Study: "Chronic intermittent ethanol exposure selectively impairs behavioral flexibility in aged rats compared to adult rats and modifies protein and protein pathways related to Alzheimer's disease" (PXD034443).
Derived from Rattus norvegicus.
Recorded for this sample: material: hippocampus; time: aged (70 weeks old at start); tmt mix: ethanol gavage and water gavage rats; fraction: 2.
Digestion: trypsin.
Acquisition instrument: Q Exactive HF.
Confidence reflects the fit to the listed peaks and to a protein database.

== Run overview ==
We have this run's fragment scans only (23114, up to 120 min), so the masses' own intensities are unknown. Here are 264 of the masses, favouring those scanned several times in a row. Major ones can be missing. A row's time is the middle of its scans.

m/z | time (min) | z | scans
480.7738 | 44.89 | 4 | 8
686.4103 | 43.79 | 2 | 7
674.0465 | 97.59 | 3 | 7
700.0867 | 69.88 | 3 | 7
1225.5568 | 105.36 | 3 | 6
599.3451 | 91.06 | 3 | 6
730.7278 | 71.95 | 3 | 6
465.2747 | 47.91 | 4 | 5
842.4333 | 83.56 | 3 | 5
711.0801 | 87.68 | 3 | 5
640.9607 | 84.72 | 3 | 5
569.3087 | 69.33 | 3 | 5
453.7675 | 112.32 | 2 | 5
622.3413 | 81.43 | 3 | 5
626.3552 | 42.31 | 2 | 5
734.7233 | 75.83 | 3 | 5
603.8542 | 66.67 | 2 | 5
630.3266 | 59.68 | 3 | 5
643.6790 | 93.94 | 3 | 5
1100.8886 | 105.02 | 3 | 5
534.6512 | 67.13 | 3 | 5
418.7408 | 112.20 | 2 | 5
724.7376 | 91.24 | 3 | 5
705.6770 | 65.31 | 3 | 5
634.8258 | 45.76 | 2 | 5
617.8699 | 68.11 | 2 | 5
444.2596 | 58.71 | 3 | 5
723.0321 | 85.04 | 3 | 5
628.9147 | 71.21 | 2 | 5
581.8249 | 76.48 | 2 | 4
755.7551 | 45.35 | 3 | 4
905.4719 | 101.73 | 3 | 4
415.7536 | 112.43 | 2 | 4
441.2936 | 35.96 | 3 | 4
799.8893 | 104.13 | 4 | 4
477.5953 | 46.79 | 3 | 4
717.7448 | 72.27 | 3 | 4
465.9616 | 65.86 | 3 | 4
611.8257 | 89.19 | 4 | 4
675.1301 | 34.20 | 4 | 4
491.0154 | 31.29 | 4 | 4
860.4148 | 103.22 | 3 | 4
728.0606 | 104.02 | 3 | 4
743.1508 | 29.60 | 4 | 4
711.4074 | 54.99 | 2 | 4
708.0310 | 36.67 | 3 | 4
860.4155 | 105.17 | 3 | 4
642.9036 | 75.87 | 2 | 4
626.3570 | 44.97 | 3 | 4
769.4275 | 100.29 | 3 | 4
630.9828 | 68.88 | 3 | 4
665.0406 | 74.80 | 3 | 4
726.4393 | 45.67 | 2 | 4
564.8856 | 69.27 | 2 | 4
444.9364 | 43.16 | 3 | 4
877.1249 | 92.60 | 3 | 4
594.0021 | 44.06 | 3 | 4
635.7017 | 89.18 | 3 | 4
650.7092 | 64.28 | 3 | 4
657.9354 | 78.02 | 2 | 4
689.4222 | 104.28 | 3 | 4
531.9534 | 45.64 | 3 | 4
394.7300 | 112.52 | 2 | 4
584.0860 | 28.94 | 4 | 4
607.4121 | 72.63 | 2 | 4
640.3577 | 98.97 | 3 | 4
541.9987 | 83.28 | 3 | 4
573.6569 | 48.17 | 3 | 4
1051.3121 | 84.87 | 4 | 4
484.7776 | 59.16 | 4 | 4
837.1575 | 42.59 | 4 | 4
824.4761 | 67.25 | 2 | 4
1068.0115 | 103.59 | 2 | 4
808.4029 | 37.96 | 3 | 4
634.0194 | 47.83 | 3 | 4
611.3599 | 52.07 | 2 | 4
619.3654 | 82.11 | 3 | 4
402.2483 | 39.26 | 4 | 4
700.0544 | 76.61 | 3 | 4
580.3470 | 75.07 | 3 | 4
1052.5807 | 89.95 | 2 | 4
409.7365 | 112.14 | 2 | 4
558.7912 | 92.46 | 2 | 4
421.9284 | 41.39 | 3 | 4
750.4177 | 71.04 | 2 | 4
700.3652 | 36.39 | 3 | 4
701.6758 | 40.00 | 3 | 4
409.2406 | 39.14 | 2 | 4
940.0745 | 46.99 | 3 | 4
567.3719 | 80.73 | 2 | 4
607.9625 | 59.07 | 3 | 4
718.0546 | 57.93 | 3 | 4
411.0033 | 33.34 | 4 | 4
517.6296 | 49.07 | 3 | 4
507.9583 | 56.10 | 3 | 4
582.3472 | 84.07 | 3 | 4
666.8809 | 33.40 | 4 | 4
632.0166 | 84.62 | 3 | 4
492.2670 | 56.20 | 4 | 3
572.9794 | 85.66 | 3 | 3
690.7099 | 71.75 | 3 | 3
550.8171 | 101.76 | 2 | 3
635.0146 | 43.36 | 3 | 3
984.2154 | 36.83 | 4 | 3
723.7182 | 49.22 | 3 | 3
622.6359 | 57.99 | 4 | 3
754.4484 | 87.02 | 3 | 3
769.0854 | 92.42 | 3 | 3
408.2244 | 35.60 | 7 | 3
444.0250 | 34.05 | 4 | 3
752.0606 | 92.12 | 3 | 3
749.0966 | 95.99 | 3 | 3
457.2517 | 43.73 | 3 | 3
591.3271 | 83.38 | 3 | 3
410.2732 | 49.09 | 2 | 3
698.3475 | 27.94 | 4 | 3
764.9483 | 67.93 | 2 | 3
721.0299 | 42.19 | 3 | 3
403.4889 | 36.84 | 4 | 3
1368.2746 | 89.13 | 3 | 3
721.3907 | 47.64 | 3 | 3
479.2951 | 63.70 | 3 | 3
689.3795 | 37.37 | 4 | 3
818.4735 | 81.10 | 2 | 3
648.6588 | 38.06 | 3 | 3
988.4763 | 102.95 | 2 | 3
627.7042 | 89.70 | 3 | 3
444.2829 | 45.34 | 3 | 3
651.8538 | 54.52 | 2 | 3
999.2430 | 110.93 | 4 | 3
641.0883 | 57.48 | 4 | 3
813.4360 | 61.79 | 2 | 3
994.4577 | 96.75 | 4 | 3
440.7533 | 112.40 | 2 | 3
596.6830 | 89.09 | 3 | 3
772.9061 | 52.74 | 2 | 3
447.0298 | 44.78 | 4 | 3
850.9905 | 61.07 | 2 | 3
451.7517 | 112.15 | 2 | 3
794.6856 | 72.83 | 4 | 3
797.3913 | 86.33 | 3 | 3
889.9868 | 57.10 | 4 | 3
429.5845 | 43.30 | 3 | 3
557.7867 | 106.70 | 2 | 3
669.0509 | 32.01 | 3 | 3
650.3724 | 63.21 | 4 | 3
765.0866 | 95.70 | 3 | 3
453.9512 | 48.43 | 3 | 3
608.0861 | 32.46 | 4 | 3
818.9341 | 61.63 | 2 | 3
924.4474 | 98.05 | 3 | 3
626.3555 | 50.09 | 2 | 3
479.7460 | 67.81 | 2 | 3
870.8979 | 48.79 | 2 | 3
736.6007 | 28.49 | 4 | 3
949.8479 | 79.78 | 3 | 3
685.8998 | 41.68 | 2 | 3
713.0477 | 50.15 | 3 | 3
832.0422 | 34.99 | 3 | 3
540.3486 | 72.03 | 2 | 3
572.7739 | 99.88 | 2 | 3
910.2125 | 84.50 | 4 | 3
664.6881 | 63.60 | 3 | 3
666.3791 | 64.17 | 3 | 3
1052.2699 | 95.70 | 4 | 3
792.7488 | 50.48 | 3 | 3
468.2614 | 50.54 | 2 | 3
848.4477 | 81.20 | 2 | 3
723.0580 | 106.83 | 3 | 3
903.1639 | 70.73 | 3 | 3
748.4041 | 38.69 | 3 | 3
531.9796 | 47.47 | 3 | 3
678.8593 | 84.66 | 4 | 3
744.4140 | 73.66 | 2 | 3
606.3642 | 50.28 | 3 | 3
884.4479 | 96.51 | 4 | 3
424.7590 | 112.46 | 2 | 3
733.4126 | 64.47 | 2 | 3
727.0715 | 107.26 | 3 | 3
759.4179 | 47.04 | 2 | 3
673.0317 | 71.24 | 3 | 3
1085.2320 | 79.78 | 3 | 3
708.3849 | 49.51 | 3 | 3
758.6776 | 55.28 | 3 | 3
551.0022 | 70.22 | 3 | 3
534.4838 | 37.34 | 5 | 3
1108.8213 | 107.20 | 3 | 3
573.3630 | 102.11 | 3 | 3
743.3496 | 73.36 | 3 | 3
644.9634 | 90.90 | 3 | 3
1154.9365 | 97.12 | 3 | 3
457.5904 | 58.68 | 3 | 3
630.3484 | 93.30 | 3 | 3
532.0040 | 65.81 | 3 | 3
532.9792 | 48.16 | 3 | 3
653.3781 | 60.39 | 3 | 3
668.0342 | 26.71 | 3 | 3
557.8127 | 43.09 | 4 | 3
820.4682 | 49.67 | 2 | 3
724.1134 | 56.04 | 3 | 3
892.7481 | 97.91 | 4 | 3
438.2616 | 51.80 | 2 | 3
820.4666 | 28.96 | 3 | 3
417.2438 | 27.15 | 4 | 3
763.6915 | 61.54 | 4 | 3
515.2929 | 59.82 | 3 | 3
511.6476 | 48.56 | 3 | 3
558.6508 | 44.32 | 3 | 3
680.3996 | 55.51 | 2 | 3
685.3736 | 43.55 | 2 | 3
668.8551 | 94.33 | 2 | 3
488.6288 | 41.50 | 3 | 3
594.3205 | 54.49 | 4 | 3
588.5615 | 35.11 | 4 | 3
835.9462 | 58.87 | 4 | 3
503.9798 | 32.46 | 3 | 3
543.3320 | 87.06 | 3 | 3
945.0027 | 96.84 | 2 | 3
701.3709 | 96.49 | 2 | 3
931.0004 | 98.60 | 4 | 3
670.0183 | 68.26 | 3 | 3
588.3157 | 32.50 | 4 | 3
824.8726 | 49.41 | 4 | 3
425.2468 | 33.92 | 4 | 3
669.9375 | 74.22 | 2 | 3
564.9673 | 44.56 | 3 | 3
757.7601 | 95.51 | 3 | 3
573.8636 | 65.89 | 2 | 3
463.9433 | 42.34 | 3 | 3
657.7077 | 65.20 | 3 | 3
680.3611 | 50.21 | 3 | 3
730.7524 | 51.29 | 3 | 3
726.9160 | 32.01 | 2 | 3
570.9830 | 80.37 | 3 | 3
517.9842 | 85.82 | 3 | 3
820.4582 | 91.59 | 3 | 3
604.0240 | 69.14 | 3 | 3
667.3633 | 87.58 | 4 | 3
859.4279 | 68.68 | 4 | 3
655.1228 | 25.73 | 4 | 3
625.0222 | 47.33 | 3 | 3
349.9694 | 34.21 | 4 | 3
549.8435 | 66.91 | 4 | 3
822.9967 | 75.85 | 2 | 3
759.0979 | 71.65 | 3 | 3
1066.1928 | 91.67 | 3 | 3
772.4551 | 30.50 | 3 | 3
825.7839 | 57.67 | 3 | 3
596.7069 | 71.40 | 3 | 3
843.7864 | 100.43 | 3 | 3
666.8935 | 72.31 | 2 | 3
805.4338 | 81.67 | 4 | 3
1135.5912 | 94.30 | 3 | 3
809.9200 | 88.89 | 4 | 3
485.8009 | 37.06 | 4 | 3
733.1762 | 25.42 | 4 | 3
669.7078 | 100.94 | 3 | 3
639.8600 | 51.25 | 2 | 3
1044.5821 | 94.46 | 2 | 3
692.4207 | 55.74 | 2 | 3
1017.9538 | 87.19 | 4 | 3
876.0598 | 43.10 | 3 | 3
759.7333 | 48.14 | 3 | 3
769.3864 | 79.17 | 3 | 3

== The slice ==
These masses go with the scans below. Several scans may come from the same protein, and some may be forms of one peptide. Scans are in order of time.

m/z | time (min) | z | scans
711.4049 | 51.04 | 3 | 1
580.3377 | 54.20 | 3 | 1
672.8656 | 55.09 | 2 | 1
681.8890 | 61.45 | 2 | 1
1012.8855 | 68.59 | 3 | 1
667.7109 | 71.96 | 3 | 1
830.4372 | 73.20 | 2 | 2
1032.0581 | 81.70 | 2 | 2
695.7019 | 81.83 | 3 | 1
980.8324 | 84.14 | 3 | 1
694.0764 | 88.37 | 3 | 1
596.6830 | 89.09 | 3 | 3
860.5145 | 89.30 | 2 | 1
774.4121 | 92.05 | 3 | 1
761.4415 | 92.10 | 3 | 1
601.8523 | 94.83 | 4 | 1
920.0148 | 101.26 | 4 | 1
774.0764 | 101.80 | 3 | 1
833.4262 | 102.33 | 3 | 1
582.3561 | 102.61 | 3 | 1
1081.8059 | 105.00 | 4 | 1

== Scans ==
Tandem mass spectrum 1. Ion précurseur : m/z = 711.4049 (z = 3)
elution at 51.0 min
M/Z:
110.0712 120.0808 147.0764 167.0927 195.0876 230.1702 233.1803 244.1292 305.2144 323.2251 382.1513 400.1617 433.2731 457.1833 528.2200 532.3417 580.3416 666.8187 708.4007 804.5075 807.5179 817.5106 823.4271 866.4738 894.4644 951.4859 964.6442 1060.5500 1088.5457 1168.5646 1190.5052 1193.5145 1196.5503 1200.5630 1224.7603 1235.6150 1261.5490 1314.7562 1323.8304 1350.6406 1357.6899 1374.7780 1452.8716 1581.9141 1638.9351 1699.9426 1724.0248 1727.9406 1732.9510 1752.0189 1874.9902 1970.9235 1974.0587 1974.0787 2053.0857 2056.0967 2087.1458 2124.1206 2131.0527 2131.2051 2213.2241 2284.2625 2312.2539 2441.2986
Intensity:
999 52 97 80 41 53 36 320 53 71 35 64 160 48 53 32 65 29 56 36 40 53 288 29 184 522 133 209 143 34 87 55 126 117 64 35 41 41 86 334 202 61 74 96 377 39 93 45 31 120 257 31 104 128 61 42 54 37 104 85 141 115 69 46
Annotation: 110.0712 = Imm-H, 147.0764 = y1, 244.1292 = y2, 305.2144 = intact tag, 433.2731 = b1, 532.3417 = b2, 964.6442 = b3, 1168.5646 = y10, 1224.7603 = b5, 1323.8304 = b6, 1452.8716 = b7, 1581.9141 = b8, 1638.9351 = b9, 1699.9426 = y12, 1724.0248 = a10, 1752.0189 = b10
Peptide: [TMTpro]-QVK[TMTpro]PYVEEGLHPQ (prob. 99%)
Source protein: T-complex protein 1 subunit eta (Cct7, A0A8I6AR12)

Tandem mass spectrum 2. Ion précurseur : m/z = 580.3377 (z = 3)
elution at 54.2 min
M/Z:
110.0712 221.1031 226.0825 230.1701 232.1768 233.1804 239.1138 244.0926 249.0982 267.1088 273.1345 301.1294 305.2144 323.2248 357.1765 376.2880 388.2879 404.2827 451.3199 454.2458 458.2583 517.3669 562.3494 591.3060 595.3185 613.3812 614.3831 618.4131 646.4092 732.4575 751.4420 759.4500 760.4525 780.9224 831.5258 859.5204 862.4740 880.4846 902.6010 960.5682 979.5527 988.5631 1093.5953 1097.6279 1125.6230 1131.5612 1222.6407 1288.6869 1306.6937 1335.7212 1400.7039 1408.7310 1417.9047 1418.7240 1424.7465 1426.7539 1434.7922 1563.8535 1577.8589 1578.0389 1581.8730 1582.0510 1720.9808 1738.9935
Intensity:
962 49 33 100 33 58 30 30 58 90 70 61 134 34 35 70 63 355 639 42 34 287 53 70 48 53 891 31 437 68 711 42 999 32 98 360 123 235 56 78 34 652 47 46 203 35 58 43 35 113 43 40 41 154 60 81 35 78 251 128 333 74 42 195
Annotation: 110.0712 = Imm-H, 226.0825 = EN-H2O internal, 239.1138 = EH-CO internal, 244.0926 = EN internal, 249.0982 = EH-H2O internal, 267.1088 = EH internal, 273.1345 = HY-CO internal, 301.1294 = HY internal, 305.2144 = intact tag, 357.1765 = LEN internal, 376.2880 = a1, 404.2827 = b1, 451.3199 = y1, 517.3669 = b2, 614.3831 = y2, 618.4131 = a3, 646.4092 = b3, 732.4575 = a4, 751.4420 = y3, 760.4525 = b4, 831.5258 = a5, 859.5204 = b5, 862.4740 = y4-H2O, 880.4846 = y4, 960.5682 = a6, 979.5527 = y5, 988.5631 = b6, 1093.5953 = y6, 1097.6279 = a7, 1125.6230 = b7, 1222.6407 = y7, 1288.6869 = b8, 1335.7212 = y8, 1738.9935 = parent
Peptide: [TMTpro]-VLENVEHYK[TMTpro] (prob. 99%)
Source protein: Alpha-1,3/1,6-mannosyltransferase ALG2 (Alg2, A6KJG8)

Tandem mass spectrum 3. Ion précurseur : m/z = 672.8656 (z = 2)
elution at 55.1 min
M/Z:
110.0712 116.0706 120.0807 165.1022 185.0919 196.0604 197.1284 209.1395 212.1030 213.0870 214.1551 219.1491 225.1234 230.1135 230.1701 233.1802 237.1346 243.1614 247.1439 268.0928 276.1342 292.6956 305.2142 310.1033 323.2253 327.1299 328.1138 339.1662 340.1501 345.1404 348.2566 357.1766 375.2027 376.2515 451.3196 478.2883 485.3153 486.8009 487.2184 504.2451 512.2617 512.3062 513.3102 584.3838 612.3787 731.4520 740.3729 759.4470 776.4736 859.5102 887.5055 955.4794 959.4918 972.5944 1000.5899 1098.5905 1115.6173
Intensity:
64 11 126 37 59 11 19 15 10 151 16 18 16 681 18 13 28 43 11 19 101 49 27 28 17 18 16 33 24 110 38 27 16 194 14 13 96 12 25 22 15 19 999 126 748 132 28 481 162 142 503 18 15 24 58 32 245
Annotation: 110.0712 = Imm-H, 120.0807 = Imm-F, 209.1395 = HV-CO internal, 212.1030 = y2-H2O, 213.0870 = y2-NH3, 219.1491 = VF-CO internal, 230.1135 = y2, 237.1346 = HV internal, 247.1439 = VF internal, 276.1342 = FQ internal, 305.2142 = intact tag, 327.1299 = y3-H2O, 328.1138 = y3-NH3, 345.1404 = y3, 348.2566 = a1, 357.1766 = QID internal, 375.2027 = VFQ internal, 376.2515 = b1, 485.3153 = a2, 504.2451 = FQID internal, 512.2617 = HVFQ internal, 513.3102 = b2, 584.3838 = a3, 612.3787 = b3, 731.4520 = a4, 759.4470 = b4, 859.5102 = a5, 887.5055 = b5, 972.5944 = a6, 1000.5899 = b6, 1098.5905 = b7-NH3, 1115.6173 = b7
Peptide: [TMTpro]-AHVFQIDPN (prob. 99%)
Source protein: Homer protein homolog 1 (Homer1, Q9Z214)

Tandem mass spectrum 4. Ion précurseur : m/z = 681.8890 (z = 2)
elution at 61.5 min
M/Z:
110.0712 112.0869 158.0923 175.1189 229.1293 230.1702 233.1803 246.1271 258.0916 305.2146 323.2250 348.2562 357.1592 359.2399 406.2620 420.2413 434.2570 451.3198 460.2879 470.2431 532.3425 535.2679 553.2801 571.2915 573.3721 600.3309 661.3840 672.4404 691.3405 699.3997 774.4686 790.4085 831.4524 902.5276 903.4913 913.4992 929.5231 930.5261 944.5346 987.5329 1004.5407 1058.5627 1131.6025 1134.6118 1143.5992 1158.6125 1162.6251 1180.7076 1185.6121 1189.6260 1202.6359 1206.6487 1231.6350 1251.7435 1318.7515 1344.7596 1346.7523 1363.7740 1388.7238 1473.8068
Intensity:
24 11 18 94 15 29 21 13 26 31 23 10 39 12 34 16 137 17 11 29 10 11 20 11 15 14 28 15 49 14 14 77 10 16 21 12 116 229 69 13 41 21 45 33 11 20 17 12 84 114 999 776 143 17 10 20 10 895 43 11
Annotation: 112.0869 = Imm-R-NH3, 158.0923 = y1-NH3, 175.1189 = y1, 229.1293 = y2-NH3, 305.2146 = intact tag, 359.2399 = y3, 406.2620 = a1, 434.2570 = b1, 460.2879 = y4, 573.3721 = y5, 672.4404 = y6, 691.3405 = b3, 790.4085 = b4, 903.4913 = b5, 929.5231 = y8, 1004.5407 = b6
Peptide: [TMTpro]-EPC[Carbamidomethyl]VLTLAR (prob. 90%)
Source protein: Inositol polyphosphate 5-phosphatase OCRL (Ocrl, D3ZGS3)

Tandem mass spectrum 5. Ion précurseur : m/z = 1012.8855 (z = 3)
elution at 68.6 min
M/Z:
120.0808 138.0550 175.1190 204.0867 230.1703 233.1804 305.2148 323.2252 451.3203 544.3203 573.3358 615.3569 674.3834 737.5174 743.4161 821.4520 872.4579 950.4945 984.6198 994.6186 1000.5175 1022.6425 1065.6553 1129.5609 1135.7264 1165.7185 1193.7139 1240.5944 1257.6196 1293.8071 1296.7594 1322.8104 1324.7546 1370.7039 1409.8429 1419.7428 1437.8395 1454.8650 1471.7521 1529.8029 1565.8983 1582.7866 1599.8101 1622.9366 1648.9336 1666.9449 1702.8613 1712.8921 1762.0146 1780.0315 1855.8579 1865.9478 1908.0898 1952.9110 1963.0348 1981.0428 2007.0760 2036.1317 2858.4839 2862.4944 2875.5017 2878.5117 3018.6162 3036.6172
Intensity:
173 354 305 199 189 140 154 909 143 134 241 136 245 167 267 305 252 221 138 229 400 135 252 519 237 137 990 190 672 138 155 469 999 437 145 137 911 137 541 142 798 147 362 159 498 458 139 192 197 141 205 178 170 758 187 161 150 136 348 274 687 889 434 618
Annotation: 175.1190 = y1, 305.2148 = intact tag, 544.3203 = y5, 615.3569 = y6, 737.5174 = b1, 743.4161 = y7, 872.4579 = y8, 994.6186 = b3, 1000.5175 = y9, 1065.6553 = b4, 1129.5609 = y10, 1165.7185 = a5, 1193.7139 = b5, 1240.5944 = y11-NH3, 1257.6196 = y11, 1296.7594 = a6, 1324.7546 = b6, 1370.7039 = y12, 1409.8429 = a7, 1437.8395 = b7, 1471.7521 = y13, 1565.8983 = b8, 1582.7866 = y14-NH3, 1599.8101 = y14, 1648.9336 = b9-H2O, 1666.9449 = b9, 1712.8921 = y15, 1762.0146 = b10-H2O, 1780.0315 = b10, 1908.0898 = b11
Peptide: [TMTpro]-K[TMTpro]EQAQMLQTLQEQEQAAQGLR (prob. 99%)
Source protein: Nuclear mitotic apparatus protein 1 (Numa1, F1LW91)

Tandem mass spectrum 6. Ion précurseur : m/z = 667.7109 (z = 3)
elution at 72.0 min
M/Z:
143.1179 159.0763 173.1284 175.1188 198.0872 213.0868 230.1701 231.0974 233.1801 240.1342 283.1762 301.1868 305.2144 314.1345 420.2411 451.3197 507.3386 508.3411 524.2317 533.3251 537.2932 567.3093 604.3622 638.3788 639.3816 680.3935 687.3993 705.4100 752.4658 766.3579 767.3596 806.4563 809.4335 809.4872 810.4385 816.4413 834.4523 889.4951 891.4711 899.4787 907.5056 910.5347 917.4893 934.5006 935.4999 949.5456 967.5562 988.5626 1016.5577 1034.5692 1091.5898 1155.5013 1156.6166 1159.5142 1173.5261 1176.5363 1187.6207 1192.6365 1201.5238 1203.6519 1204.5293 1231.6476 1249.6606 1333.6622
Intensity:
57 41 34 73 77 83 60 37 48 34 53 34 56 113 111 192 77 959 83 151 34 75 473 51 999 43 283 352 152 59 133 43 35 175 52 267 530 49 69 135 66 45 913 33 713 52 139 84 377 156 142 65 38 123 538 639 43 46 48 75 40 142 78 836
Annotation: 159.0763 = GT internal, 213.0868 = TE-H2O internal, 231.0974 = TE internal, 305.2144 = intact tag, 420.2411 = b1, 451.3197 = y1, 508.3411 = y2, 533.3251 = b2, 604.3622 = b3, 639.3816 = y3, 687.3993 = b4-H2O, 705.4100 = b4, 752.4658 = y4, 806.4563 = a5, 809.4872 = y5, 816.4413 = b5-H2O, 834.4523 = b5, 907.5056 = a6, 910.5347 = y6, 917.4893 = b6-H2O, 935.4999 = b6, 949.5456 = y7-H2O, 967.5562 = y7, 1016.5577 = b7-H2O, 1034.5692 = b7, 1091.5898 = b8, 1192.6365 = b9, 1231.6476 = b10-H2O, 1249.6606 = b10
Peptide: [TMTpro]-DIATETVGTGIMGK[TMTpro] (prob. 99%)
Source protein: Inositol polyphosphate 5-phosphatase OCRL (Ocrl, D3ZGS3)

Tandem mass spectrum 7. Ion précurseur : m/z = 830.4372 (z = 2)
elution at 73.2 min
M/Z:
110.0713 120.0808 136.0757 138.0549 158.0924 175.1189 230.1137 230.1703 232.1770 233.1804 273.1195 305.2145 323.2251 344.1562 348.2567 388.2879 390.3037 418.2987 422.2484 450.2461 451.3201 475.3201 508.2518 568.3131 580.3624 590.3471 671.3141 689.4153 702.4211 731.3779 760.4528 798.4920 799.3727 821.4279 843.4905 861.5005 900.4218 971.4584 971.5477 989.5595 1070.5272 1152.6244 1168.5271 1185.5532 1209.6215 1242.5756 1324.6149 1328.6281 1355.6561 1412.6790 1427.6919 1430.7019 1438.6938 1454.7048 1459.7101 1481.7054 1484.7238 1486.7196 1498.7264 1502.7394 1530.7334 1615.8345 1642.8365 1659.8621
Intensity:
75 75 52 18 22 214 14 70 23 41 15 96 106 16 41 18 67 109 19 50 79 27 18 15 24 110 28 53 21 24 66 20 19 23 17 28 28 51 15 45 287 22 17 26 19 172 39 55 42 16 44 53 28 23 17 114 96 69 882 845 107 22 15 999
Annotation: 120.0808 = Imm-F, 136.0757 = Imm-Y, 158.0924 = y1-NH3, 175.1189 = y1, 273.1195 = y2-NH3, 305.2145 = intact tag, 344.1562 = y3-NH3, 390.3037 = a1, 418.2987 = b1, 475.3201 = b2, 508.2518 = y4, 590.3471 = b3, 671.3141 = y5, 689.4153 = b4, 760.4528 = b5, 799.3727 = y6, 821.4279 = parent-H2O++, 843.4905 = b6-H2O, 861.5005 = b6, 900.4218 = y7, 971.4584 = y8, 971.5477 = b7-H2O, 989.5595 = b7, 1070.5272 = y9, 1152.6244 = b8, 1168.5271 = y10-NH3, 1185.5532 = y10, 1242.5756 = y11, 1659.8621 = parent
Peptide: [TMTpro]-IGDVATQYFADR (prob. 99%)
Source protein: T-complex protein 1 subunit eta (Cct7, A0A8I6AR12)

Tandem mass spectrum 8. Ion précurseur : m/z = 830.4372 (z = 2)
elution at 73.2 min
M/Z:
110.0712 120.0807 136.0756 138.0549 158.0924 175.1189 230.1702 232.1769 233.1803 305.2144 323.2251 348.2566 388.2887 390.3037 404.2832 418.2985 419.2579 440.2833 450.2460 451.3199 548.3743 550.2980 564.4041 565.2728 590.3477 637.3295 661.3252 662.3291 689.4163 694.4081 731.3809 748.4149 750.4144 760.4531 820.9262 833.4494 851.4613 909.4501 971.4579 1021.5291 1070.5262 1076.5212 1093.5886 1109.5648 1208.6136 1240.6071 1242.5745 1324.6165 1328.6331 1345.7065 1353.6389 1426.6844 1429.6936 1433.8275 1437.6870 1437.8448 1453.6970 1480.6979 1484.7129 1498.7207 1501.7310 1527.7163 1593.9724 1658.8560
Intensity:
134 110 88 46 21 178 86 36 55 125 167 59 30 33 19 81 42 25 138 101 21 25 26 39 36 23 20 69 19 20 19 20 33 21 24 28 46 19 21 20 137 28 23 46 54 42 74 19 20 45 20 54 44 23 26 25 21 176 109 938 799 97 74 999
The same precursor as scan 7 and at about the same time. Recurring here: that scan's b1, b3, b4, b5, y1, y8, y9 and y11.
Annotation: 120.0807 = Imm-F, 136.0756 = Imm-Y, 158.0924 = y1-NH3, 175.1189 = y1, 305.2144 = intact tag, 390.3037 = a1, 418.2985 = b1, 590.3477 = b3, 689.4163 = b4, 760.4531 = b5, 971.4579 = y8, 1070.5262 = y9, 1242.5745 = y11
Peptide: [TMTpro]-IGDVATQYFADR (prob. 70%)
Source protein: T-complex protein 1 subunit eta (Cct7, A0A8I6AR12), if the peptide is right

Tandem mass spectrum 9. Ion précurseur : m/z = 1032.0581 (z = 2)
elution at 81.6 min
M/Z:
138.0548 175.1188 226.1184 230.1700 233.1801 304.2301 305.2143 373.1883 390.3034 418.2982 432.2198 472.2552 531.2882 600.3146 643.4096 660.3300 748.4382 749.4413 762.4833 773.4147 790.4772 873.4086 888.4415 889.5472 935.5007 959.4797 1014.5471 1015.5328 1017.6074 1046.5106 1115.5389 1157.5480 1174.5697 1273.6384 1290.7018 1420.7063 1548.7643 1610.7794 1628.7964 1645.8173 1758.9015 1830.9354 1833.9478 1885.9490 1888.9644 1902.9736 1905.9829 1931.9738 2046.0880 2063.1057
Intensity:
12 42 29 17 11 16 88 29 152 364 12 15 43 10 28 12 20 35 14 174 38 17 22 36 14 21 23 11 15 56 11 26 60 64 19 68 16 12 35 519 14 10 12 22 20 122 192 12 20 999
Annotation: 175.1188 = y1, 226.1184 = PQ internal, 305.2143 = intact tag, 373.1883 = PQF internal, 390.3034 = a1, 418.2982 = b1, 432.2198 = y3, 472.2552 = PQFV internal, 531.2882 = y4, 600.3146 = PQFVQ internal, 643.4096 = b3, 660.3300 = y5, 762.4833 = a4, 773.4147 = y6, 790.4772 = b4, 888.4415 = y7, 889.5472 = b5, 959.4797 = y8, 1017.6074 = b6, 1046.5106 = y9, 1157.5480 = y10-NH3, 1174.5697 = y10, 1273.6384 = y11, 1290.7018 = b9, 1420.7063 = y12, 1548.7643 = y13, 1628.7964 = y14-NH3, 1645.8173 = y14, 2063.1057 = parent
Peptide: [TMTpro]-LPQFVQSADLEVQER (prob. 99%)
Source protein: AP-3 complex subunit delta-1 (Ap3d1, F7F0K5)

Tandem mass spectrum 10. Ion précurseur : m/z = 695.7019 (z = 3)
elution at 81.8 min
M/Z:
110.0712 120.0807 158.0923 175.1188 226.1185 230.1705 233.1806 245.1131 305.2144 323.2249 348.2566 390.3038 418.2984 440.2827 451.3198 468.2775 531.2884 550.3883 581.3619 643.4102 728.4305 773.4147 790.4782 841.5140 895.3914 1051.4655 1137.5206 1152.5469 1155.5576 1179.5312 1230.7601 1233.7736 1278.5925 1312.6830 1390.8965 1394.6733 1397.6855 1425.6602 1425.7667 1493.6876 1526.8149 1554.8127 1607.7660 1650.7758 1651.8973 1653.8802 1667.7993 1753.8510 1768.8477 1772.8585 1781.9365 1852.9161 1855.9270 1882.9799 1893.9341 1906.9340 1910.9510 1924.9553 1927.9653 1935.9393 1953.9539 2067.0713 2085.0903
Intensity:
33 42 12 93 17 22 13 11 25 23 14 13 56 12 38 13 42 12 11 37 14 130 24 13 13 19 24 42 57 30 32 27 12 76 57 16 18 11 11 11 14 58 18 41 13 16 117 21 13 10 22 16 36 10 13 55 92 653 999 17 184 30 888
Relative to scan 9, this peptide measures about 21.98 Da heavier. Recurring here: scan 9's b1, b3, b4, y1, y4 and y6. Moved by the same mass: that scan's b9 to 1312.6830, y14 to 1667.7993.
Annotation: 120.0807 = Imm-F, 158.0923 = y1-NH3, 175.1188 = y1, 305.2144 = intact tag, 390.3038 = a1, 418.2984 = b1, 531.2884 = y4, 643.4102 = b3, 773.4147 = y6, 790.4782 = b4, 1051.4655 = y9-NH3, 1179.5312 = y10-NH3, 1278.5925 = y11-NH3, 1312.6830 = b9, 1425.6602 = y12-NH3, 1425.7667 = b10, 1526.8149 = a11, 1554.8127 = b11, 1650.7758 = y14-NH3, 1653.8802 = b12, 1667.7993 = y14, 1781.9365 = b13, 2085.0903 = parent
Peptide: [TMTpro]-LPQFVQSADLEVQER with a sodium ion in place of a proton (+21.982 Da) (unlocalised) (prob. 90%)
Source protein: AP-3 complex subunit delta-1 (Ap3d1, F7F0K5)

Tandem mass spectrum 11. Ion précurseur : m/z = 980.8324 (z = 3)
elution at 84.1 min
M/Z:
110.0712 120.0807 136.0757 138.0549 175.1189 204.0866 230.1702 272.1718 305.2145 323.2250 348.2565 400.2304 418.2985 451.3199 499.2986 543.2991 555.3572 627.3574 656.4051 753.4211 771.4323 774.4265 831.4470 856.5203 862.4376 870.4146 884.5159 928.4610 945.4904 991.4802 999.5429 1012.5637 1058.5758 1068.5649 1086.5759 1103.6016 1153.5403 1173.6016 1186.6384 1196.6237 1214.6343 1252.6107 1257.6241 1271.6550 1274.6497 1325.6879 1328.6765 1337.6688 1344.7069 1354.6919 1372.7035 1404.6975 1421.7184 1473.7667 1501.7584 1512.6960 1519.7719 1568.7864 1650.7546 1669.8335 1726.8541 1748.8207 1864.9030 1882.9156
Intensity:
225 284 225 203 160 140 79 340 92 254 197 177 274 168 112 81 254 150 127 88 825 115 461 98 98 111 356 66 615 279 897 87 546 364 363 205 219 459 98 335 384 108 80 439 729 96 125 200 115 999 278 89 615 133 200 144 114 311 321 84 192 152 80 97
Annotation: 110.0712 = Imm-H, 120.0807 = Imm-F, 175.1189 = y1, 272.1718 = y2, 305.2145 = intact tag, 400.2304 = y3, 418.2985 = b1, 499.2986 = y4, 555.3572 = b2, 627.3574 = y5, 656.4051 = b3, 753.4211 = b4-H2O, 771.4323 = b4, 774.4265 = y6, 831.4470 = y7, 856.5203 = a5, 884.5159 = b5, 928.4610 = y8-NH3, 945.4904 = y8, 999.5429 = b6, 1058.5758 = y9, 1068.5649 = b7-H2O, 1086.5759 = b7, 1173.6016 = y10, 1186.6384 = a8, 1196.6237 = b8-H2O, 1214.6343 = b8, 1257.6241 = y11-NH3, 1271.6550 = b9, 1274.6497 = y11, 1344.7069 = a10, 1354.6919 = b10-H2O, 1372.7035 = b10, 1404.6975 = y12-NH3, 1421.7184 = y12, 1501.7584 = b11-H2O, 1519.7719 = b11, 1568.7864 = y13, 1669.8335 = y14, 1726.8541 = y15, 1864.9030 = b14-H2O, 1882.9156 = b14
Peptide: [TMTpro]-IHTDIDSQGTFFTDLNGFQVQPR (prob. 99%)
Source protein: Alpha-mannosidase (Man2a2, A0A0G2JWG1)

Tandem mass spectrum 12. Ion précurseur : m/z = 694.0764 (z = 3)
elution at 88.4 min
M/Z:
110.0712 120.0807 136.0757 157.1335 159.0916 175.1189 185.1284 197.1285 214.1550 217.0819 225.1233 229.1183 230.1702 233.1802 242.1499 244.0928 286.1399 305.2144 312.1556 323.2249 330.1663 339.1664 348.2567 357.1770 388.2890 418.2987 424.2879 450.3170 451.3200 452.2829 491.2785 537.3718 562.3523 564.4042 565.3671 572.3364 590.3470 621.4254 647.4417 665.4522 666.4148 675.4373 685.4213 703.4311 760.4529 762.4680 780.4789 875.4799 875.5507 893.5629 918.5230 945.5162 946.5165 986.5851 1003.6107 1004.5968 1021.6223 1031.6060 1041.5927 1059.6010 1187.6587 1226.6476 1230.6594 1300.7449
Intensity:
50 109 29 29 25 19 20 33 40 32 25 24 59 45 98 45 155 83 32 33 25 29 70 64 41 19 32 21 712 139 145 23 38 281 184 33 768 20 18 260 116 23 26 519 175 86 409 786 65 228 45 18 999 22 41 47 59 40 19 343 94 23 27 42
Annotation: 157.1335 = AL-CO internal, 185.1284 = AL internal, 214.1550 = LQ-CO internal, 217.0819 = DT internal, 229.1183 = EV internal, 242.1499 = LQ internal, 244.0928 = GDA internal, 286.1399 = LGD internal, 305.2144 = intact tag, 312.1556 = LDT-H2O internal, 330.1663 = LDT internal, 357.1770 = QLD internal, 451.3200 = y1, 491.2785 = b2, 562.3523 = a3, 564.4042 = y2, 572.3364 = b3-H2O, 590.3470 = b3, 647.4417 = y3-H2O, 665.4522 = y3, 675.4373 = a4, 685.4213 = b4-H2O, 703.4311 = b4, 760.4529 = b5, 762.4680 = y4-H2O, 780.4789 = y4, 875.4799 = b6, 875.5507 = y5-H2O, 893.5629 = y5, 918.5230 = a7, 946.5165 = b7, 1003.6107 = y6-H2O, 1004.5968 = y6-NH3, 1021.6223 = y6, 1031.6060 = a8, 1041.5927 = b8-H2O, 1059.6010 = b8, 1187.6587 = b9, 1300.7449 = b10
Peptide: [TMTpro]-GEVLGDALQLDTLK[TMTpro] (prob. 99%)
Source protein: Nuclear mitotic apparatus protein 1 (Numa1, F1LW91)

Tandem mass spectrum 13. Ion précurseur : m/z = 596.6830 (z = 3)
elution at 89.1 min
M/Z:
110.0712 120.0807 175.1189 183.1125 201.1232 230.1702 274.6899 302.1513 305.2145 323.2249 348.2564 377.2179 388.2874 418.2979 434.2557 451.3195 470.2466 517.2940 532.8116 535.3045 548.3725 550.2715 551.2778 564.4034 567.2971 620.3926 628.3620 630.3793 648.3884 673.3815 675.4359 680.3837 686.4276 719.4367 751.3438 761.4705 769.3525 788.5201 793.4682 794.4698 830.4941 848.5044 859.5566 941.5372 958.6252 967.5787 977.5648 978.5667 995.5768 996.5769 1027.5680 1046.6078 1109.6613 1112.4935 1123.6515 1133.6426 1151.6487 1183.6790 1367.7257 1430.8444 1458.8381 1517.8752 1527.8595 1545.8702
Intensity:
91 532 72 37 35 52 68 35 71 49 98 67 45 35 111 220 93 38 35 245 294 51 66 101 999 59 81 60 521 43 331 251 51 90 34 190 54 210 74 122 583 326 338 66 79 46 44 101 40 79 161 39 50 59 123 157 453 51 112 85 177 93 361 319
Annotation: 110.0712 = Imm-H, 120.0807 = Imm-F, 175.1189 = y1, 183.1125 = LS-H2O internal, 201.1232 = LS internal, 305.2145 = intact tag, 434.2557 = b1, 470.2466 = y4, 517.2940 = b2-H2O, 535.3045 = b2, 550.2715 = y5-NH3, 567.2971 = y5, 620.3926 = a3, 630.3793 = b3-H2O, 648.3884 = b3, 680.3837 = y6, 761.4705 = b4, 793.4682 = y7, 830.4941 = b5-H2O, 848.5044 = b5, 967.5787 = a6, 977.5648 = b6-H2O, 995.5768 = b6, 1027.5680 = y9
Peptide: [TMTpro]-ETLLSFLLPGHTR (prob. 99%)
Source protein: T-complex 11 like 1 (Tcp11l1, A0A8I5ZPS2)

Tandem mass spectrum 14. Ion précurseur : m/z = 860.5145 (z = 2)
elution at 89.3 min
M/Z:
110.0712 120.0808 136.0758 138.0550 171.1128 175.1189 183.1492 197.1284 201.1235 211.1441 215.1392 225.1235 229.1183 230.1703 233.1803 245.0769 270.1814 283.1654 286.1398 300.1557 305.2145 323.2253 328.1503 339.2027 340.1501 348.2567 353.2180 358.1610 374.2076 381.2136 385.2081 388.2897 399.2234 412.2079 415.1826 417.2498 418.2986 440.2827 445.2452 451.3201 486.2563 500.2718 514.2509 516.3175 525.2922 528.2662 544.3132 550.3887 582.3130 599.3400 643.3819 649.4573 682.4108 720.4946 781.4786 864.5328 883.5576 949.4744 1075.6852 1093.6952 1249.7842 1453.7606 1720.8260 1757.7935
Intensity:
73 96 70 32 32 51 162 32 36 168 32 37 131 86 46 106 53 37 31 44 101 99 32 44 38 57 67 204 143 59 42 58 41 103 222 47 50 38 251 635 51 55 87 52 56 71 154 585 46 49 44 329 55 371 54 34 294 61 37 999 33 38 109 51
Annotation: 136.0758 = Imm-Y, 171.1128 = LG internal, 183.1492 = PL-CO internal, 197.1284 = VP internal, 201.1235 = a2, 211.1441 = PL internal, 229.1183 = b2, 245.0769 = DE internal, 270.1814 = LGV internal, 300.1557 = ELG internal, 305.2145 = intact tag, 340.1501 = b3-H2O, 358.1610 = b3, 374.2076 = PLY internal, 399.2234 = ELGV internal, 415.1826 = DELG internal, 445.2452 = PLYA internal, 451.3201 = y1, 500.2718 = a5, 528.2662 = b5, 544.3132 = PLYAV internal, 550.3887 = y2, 643.3819 = PLYAVV internal, 649.4573 = y3, 720.4946 = y4, 883.5576 = y5, 1093.6952 = y7, 1249.7842 = y9
Peptide: LDELGVPLYAVVK[TMTpro] (prob. 99%)
Source protein: Peroxiredoxin-like 2A (Prxl2a, Q6AXX6)

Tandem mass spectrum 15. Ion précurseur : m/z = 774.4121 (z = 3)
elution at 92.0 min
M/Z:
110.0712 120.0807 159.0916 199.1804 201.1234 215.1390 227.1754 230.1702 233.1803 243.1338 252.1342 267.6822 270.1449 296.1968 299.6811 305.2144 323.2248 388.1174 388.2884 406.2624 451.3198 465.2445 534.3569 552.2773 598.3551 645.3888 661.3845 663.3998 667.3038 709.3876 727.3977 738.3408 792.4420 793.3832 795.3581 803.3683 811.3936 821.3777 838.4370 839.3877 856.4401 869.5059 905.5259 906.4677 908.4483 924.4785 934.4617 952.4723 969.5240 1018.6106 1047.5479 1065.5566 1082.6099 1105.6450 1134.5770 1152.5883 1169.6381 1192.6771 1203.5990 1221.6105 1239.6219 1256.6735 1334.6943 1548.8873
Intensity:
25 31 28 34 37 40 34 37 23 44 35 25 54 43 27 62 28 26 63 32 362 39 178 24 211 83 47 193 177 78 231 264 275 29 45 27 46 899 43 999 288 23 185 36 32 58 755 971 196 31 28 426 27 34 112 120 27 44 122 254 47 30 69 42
Annotation: 199.1804 = LL-CO internal, 201.1234 = LS internal, 215.1390 = TL internal, 227.1754 = LL internal, 243.1338 = LE internal, 267.6822 = y2-CH4SO++, 299.6811 = y2++, 305.2144 = intact tag, 451.3198 = y1, 465.2445 = b1, 534.3569 = y2-CH4SO, 552.2773 = b2, 598.3551 = y2, 663.3998 = y3-CH4SO, 667.3038 = b3, 709.3876 = y3-H2O, 727.3977 = y3, 738.3408 = b4, 792.4420 = y11++, 811.3936 = a5, 821.3777 = b5-H2O, 838.4370 = y4-H2O, 839.3877 = b5, 856.4401 = y4, 905.5259 = y5-CH4SO, 924.4785 = a6, 934.4617 = b6-H2O, 952.4723 = b6, 969.5240 = y5, 1018.6106 = y6-CH4SO, 1047.5479 = b7-H2O, 1065.5566 = b7, 1082.6099 = y6, 1105.6450 = y7-CH4SO, 1134.5770 = b8-H2O, 1152.5883 = b8, 1169.6381 = y7, 1192.6771 = y8-CH4SO, 1221.6105 = b9-H2O, 1239.6219 = b9, 1256.6735 = y8, 1334.6943 = b10-H2O
Peptide: [TMTpro]-C[Carbamidomethyl]SDATLLSSLLEEM[Oxidation]K[TMTpro] (prob. 99%)
Source protein: AP-3 complex subunit delta-1 (Ap3d1, F7F0K5)

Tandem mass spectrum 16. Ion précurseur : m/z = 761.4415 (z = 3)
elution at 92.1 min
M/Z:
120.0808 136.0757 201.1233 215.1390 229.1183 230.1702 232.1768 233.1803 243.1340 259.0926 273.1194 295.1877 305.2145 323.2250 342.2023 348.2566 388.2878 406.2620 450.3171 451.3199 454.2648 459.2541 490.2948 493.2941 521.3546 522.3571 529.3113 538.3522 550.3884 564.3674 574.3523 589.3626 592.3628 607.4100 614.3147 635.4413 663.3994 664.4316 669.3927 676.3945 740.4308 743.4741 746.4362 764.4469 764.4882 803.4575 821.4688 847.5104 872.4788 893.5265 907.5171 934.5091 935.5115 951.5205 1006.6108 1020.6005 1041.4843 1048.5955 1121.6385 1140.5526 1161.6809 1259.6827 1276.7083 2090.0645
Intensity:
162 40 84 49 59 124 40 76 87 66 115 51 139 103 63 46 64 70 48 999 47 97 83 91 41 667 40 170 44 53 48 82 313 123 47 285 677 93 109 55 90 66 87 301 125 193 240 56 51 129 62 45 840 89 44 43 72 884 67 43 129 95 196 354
Annotation: 201.1233 = LD-CO internal, 215.1390 = LE-CO internal, 229.1183 = LD internal, 243.1340 = LE internal, 259.0926 = EE internal, 273.1194 = TGN internal, 305.2145 = intact tag, 342.2023 = LLD internal, 406.2620 = b1, 451.3199 = y1, 493.2941 = b2, 522.3571 = y2, 564.3674 = a3, 574.3523 = b3-H2O, 592.3628 = b3, 635.4413 = y3, 663.3994 = b4, 746.4362 = b5-H2O, 764.4469 = b5, 764.4882 = y4, 803.4575 = b6-H2O, 821.4688 = b6, 893.5265 = y5, 907.5171 = a7, 935.5115 = b7, 1006.6108 = y6, 1020.6005 = a8, 1048.5955 = b8, 1121.6385 = y7, 1161.6809 = b9, 1259.6827 = b10-NH3, 1276.7083 = b10
Peptide: [TMTpro]-TSVATGNLLDLEELAK[TMTpro] (prob. 99%)
Source protein: Low density lipoprotein receptor adapter protein 1 (Ldlrap1, D3ZAR1)

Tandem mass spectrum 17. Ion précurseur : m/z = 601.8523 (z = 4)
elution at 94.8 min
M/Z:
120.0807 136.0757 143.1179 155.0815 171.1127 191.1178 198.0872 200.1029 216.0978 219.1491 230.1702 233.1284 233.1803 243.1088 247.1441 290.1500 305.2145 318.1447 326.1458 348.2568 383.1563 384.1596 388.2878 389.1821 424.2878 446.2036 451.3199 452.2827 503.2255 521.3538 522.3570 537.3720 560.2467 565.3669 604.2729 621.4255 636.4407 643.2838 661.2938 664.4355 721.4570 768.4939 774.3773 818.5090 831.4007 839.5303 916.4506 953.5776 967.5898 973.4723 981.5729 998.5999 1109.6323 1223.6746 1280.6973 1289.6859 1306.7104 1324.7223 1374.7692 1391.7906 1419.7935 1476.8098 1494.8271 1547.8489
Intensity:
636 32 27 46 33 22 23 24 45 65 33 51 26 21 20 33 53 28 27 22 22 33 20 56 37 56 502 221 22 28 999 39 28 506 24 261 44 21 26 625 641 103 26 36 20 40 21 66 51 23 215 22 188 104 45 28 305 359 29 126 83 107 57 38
Annotation: 120.0807 = Imm-F, 136.0757 = Imm-Y, 143.1179 = IG-CO internal, 155.0815 = GP internal, 171.1127 = IG internal, 198.0872 = NT-H2O internal, 200.1029 = GAA internal, 216.0978 = NT internal, 219.1491 = FV-CO internal, 243.1088 = QN internal, 247.1441 = FV internal, 290.1500 = AAF internal, 305.2145 = intact tag, 318.1447 = GPY internal, 389.1821 = PYQ internal, 424.2878 = a1, 446.2036 = GPYQ internal, 451.3199 = y1, 452.2827 = b1, 503.2255 = PYQN internal, 522.3570 = y2, 537.3720 = a2, 565.3669 = b2, 604.2729 = PYQNT internal, 621.4255 = y3, 636.4407 = a3, 664.4355 = b3, 721.4570 = b4, 768.4939 = y4, 818.5090 = b5, 839.5303 = y5, 953.5776 = a6, 967.5898 = y7, 981.5729 = b6, 1109.6323 = b7, 1223.6746 = b8, 1306.7104 = b9-H2O, 1324.7223 = b9, 1419.7935 = b10-H2O, 1476.8098 = b11-H2O, 1494.8271 = b11, 1547.8489 = b12-H2O
Peptide: [TMTpro]-FLVGPYQNTIGAAFVAK[TMTpro] (prob. 99%)
Source protein: RAB24, member RAS oncogene family (Rab24, A0A096MKB0)

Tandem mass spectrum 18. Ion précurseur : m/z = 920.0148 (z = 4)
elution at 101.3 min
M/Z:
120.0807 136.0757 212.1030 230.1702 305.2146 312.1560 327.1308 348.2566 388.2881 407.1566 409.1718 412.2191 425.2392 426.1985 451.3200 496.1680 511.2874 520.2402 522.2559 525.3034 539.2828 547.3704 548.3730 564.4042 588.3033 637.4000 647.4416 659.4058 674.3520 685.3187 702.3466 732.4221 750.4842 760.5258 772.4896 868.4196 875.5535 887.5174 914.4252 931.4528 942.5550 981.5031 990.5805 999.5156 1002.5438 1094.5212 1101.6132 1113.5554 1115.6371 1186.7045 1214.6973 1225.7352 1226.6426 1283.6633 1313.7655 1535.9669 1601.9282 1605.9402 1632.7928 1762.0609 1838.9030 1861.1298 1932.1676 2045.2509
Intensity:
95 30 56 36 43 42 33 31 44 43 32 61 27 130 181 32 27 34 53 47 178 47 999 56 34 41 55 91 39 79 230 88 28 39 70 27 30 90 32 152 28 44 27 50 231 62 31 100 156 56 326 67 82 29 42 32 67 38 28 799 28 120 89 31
Annotation: 120.0807 = Imm-F, 136.0757 = Imm-Y, 212.1030 = b2, 305.2146 = intact tag, 312.1560 = PDV internal, 327.1308 = b3, 407.1566 = GSFD internal, 409.1718 = b4-NH3, 412.2191 = PSLN internal, 425.2392 = PDVL internal, 426.1985 = b4, 451.3200 = y1, 511.2874 = a5, 522.2559 = b5-NH3, 525.3034 = PSLNI internal, 539.2828 = b5, 548.3730 = y2, 588.3033 = PDVLY internal, 647.4416 = y3, 659.4058 = PEK[TMTpro] internal, 674.3520 = a6, 685.3187 = b6-NH3, 702.3466 = b6, 760.5258 = y4, 772.4896 = PEK[TMTpro]I internal, 868.4196 = b8-H2O, 875.5535 = y5, 887.5174 = PEK[TMTpro]ID internal, 981.5031 = b9-H2O, 990.5805 = y6, 999.5156 = b9, 1002.5438 = PEK[TMTpro]IDD internal, 1113.5554 = b10, 1226.6426 = b11, 1283.6633 = b12, 1535.9669 = y8, 1632.7928 = b15, 1762.0609 = y10, 1861.1298 = y11, 1932.1676 = y12, 2045.2509 = y13
Peptide: NPDVLYPSLNIGSFDLAVPEK[TMTpro]IDDLVPK[TMTpro] (prob. 99%)
Source protein: Alpha-1,3/1,6-mannosyltransferase ALG2 (Alg2, A6KJG8)

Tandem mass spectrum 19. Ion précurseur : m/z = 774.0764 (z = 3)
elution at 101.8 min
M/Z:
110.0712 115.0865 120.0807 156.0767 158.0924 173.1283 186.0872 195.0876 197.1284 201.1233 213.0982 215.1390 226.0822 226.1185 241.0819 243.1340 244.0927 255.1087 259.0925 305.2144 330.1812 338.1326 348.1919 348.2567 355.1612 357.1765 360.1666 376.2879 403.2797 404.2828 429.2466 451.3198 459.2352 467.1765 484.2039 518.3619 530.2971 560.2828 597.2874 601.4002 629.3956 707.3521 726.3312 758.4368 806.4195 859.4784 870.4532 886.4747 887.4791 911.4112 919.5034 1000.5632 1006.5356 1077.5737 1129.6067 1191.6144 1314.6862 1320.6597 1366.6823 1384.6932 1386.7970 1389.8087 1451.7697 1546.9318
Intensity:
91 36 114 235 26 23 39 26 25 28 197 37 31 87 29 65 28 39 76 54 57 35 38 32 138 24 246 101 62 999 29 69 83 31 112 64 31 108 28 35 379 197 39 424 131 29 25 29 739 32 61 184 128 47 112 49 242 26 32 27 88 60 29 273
Annotation: 110.0712 = Imm-H, 120.0807 = Imm-F, 156.0767 = y1, 158.0924 = NA-CO internal, 173.1283 = SL-CO internal, 186.0872 = NA internal, 195.0876 = y2-H2O, 201.1233 = SL internal, 213.0982 = y2, 215.1390 = EL-CO internal, 226.0822 = EN-H2O internal, 226.1185 = PQ internal, 241.0819 = EE-H2O internal, 243.1340 = EL internal, 244.0927 = EN internal, 259.0925 = EE internal, 305.2144 = intact tag, 330.1812 = VFT-H2O internal, 348.1919 = VFT internal, 355.1612 = PQE internal, 357.1765 = LEN internal, 360.1666 = y3, 376.2879 = a1, 404.2828 = b1, 459.2352 = y4, 484.2039 = PQEE internal, 560.2828 = y5, 597.2874 = PQEEL internal, 601.4002 = a3, 629.3956 = b3, 707.3521 = y6, 726.3312 = PQEELE internal, 758.4368 = b4, 806.4195 = y7, 859.4784 = a5, 870.4532 = b5-NH3, 887.4791 = b5, 919.5034 = y8, 1000.5632 = b6, 1006.5356 = y9, 1077.5737 = y10, 1129.6067 = b7, 1191.6144 = y11, 1314.6862 = b9, 1320.6597 = y12, 1384.6932 = b10-NH3
Peptide: [TMTpro]-VPQEELENASLVFTVFGH (prob. 99%)
Source protein: Synaptotagmin-17 (Syt17, Q62807)

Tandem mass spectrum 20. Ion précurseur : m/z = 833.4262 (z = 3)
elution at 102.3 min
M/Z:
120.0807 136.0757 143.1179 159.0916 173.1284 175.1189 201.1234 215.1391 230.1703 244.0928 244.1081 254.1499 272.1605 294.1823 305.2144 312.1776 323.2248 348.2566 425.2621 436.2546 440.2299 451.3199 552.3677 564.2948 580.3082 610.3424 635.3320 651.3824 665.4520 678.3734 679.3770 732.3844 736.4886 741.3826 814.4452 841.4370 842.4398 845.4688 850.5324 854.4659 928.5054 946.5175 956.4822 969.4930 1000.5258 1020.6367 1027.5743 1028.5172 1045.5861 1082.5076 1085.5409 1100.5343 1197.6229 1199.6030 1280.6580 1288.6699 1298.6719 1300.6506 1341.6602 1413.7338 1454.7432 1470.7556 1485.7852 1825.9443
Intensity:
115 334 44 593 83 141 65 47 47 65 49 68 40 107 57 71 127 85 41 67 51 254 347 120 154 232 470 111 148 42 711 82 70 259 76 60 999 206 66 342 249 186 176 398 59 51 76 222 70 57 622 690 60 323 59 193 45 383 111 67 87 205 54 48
Annotation: 136.0757 = Imm-Y, 159.0916 = Imm-W, 173.1284 = TV-CO internal, 175.1189 = y1, 201.1234 = TV internal, 215.1391 = LT internal, 244.1081 = WG internal, 254.1499 = GLT-H2O internal, 272.1605 = GLT internal, 305.2144 = intact tag, 312.1776 = y2, 425.2621 = y3, 436.2546 = b1, 580.3082 = b3, 610.3424 = y5, 651.3824 = a4, 679.3770 = b4, 741.3826 = y6, 814.4452 = a5, 842.4398 = b5, 854.4659 = y7, 969.4930 = y8, 1000.5258 = a6, 1028.5172 = b6, 1085.5409 = b7, 1100.5343 = y9, 1199.6030 = y10, 1300.6506 = y11, 1413.7338 = y12, 1470.7556 = y13
Peptide: [TMTpro]-MSGVYWGLTVMDLMGQLHR (prob. 99%)
Source protein: Geranylgeranyl transferase type-2 subunit beta (Rabggtb, Q08603)

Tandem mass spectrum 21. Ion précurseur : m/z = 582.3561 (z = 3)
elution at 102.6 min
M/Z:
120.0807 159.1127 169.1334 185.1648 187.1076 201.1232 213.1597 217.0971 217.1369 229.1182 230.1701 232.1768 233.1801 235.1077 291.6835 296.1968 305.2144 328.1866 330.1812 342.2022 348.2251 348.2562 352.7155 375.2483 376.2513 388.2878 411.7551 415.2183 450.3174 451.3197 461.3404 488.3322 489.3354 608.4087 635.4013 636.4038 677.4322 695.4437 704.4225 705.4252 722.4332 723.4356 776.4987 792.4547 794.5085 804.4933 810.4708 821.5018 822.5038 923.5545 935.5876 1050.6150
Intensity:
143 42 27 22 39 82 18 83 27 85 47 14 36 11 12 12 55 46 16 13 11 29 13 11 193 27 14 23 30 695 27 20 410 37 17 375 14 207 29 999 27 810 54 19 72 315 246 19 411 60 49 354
Annotation: 120.0807 = Imm-F, 159.1127 = SV-CO internal, 185.1648 = VL-CO internal, 187.1076 = SV internal, 201.1232 = LD-CO internal, 213.1597 = VL internal, 217.0971 = FS-H2O internal, 229.1182 = LD internal, 235.1077 = FS internal, 291.6835 = y2++, 305.2144 = intact tag, 328.1866 = VLD internal, 342.2022 = LDL internal, 348.2251 = y3++, 348.2562 = a1, 376.2513 = b1, 415.2183 = SVLD internal, 451.3197 = y1, 461.3404 = a2, 489.3354 = b2, 608.4087 = a3, 636.4038 = b3, 677.4322 = y3-H2O, 695.4437 = y3, 705.4252 = b4-H2O, 723.4356 = b4, 792.4547 = y4-H2O, 794.5085 = a5, 804.4933 = b5-H2O, 810.4708 = y4, 822.5038 = b5, 923.5545 = y5, 935.5876 = b6, 1050.6150 = b7
Peptide: [TMTpro]-AIFSVLDLMK[TMTpro] (prob. 99%)
Source protein: T-complex 11 like 1 (Tcp11l1, A0A8I5ZPS2)

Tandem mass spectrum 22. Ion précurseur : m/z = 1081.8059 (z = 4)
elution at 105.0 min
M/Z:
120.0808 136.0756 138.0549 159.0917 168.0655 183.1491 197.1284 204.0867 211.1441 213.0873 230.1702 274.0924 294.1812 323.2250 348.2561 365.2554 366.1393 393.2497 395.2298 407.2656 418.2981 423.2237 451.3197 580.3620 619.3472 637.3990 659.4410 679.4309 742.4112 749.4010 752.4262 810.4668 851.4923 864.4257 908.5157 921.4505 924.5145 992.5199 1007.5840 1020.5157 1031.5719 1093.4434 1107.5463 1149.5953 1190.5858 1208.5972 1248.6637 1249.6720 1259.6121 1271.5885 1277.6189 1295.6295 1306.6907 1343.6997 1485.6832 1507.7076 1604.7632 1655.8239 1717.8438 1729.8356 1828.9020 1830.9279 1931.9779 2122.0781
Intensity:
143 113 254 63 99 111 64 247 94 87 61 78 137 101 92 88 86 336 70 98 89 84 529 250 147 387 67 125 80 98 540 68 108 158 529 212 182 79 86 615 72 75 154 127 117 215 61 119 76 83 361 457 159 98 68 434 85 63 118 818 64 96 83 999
Annotation: 120.0808 = Imm-F, 159.0917 = Imm-W, 183.1491 = PI-CO internal, 197.1284 = PV internal, 211.1441 = PI internal, 213.0873 = PD internal, 294.1812 = PPV internal, 393.2497 = PPVV internal, 423.2237 = PDPI internal, 451.3197 = y1, 637.3990 = y2, 749.4010 = b4, 752.4262 = y3, 851.4923 = y4, 864.4257 = b5, 908.5157 = y5, 921.4505 = b6, 992.5199 = a7, 1007.5840 = y6, 1020.5157 = b7, 1107.5463 = b8, 1190.5858 = b9-H2O, 1208.5972 = b9, 1277.6189 = b10-H2O, 1295.6295 = b10, 1507.7076 = b12, 1604.7632 = b13, 1717.8438 = b14, 1729.8356 = y12, 1828.9020 = y13, 1830.9279 = b15, 1931.9779 = b16, 2122.0781 = y16
Peptide: [TMTpro]-DSLEDGVSTSPDPILTLSAPPVVPGFC[Carbamidomethyl]C[Carbamidomethyl]TVGVDWK[TMTpro] (prob. 99%)
Source protein: GATOR1 complex protein DEPDC5 (Depdc5, A0A8I5YBC5)

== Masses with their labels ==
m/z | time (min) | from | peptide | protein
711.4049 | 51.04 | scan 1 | [TMTpro]-QVK[TMTpro]PYVEEGLHPQ | Cct7
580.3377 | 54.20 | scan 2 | [TMTpro]-VLENVEHYK[TMTpro] | Alg2
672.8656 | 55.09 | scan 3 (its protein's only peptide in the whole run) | [TMTpro]-AHVFQIDPN | Homer1 (rests on one peptide)
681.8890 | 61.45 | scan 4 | [TMTpro]-EPC[Carbamidomethyl]VLTLAR | Ocrl
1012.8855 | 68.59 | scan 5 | [TMTpro]-K[TMTpro]EQAQMLQTLQEQEQAAQGLR | Numa1
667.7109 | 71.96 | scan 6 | [TMTpro]-DIATETVGTGIMGK[TMTpro] | Ocrl
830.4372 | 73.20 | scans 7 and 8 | [TMTpro]-IGDVATQYFADR | Cct7
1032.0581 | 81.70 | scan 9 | [TMTpro]-LPQFVQSADLEVQER | Ap3d1
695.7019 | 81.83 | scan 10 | [TMTpro]-LPQFVQSADLEVQER + a sodium ion in place of a proton (+21.982 Da) (site open) | Ap3d1
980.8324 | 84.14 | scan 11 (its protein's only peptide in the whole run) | [TMTpro]-IHTDIDSQGTFFTDLNGFQVQPR | Man2a2 (rests on one peptide)
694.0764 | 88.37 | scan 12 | [TMTpro]-GEVLGDALQLDTLK[TMTpro] | Numa1
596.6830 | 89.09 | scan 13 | [TMTpro]-ETLLSFLLPGHTR | Tcp11l1
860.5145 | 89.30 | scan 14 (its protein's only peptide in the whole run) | LDELGVPLYAVVK[TMTpro] | Prxl2a (rests on one peptide)
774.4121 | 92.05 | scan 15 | [TMTpro]-C[Carbamidomethyl]SDATLLSSLLEEM[Oxidation]K[TMTpro] | Ap3d1
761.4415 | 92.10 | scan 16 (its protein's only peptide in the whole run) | [TMTpro]-TSVATGNLLDLEELAK[TMTpro] | Ldlrap1 (rests on one peptide)
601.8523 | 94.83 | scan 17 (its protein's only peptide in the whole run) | [TMTpro]-FLVGPYQNTIGAAFVAK[TMTpro] | Rab24 (rests on one peptide)
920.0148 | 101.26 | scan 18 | NPDVLYPSLNIGSFDLAVPEK[TMTpro]IDDLVPK[TMTpro] | Alg2
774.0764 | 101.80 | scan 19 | [TMTpro]-VPQEELENASLVFTVFGH | Syt17
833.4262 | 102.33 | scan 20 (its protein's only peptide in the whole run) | [TMTpro]-MSGVYWGLTVMDLMGQLHR | Rabggtb (rests on one peptide)
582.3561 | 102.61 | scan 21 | [TMTpro]-AIFSVLDLMK[TMTpro] | Tcp11l1
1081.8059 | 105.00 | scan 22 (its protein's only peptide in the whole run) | [TMTpro]-DSLEDGVSTSPDPILTLSAPPVVPGFC[Carbamidomethyl]C[Carbamidomethyl]TVGVDWK[TMTpro] | Depdc5 (rests on one peptide)

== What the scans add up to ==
- Scans 1 and 7: 2 peptides of T-complex protein 1 subunit eta (Cct7, A0A8I6AR12). These scans cover residues 107-119 and 295-306 of its 544 residues. Scan 8 may belong here too.
- Scans 2 and 18: 2 peptides of Alpha-1,3/1,6-mannosyltransferase ALG2 (Alg2, A6KJG8). These scans cover residues 195-222 and 274-282 of its 415 residues.
- Scans 4 and 6: 2 peptides of Inositol polyphosphate 5-phosphatase OCRL (Ocrl, D3ZGS3). These scans cover residues 29-37 and 339-352 of its 902 residues.
- Scans 5 and 12: 2 peptides of Nuclear mitotic apparatus protein 1 (Numa1, F1LW91). These scans cover residues 404-417 and 524-544 of its 2106 residues.
- Scans 9, 10 and 15: 2 peptides of AP-3 complex subunit delta-1 (Ap3d1, F7F0K5). These scans cover residues 557-571 and 1184-1198 of its 1204 residues.
- Scans 13 and 21: 2 peptides of T-complex 11 like 1 (Tcp11l1, A0A8I5ZPS2). These scans cover residues 139-151 and 214-223 of its 548 residues.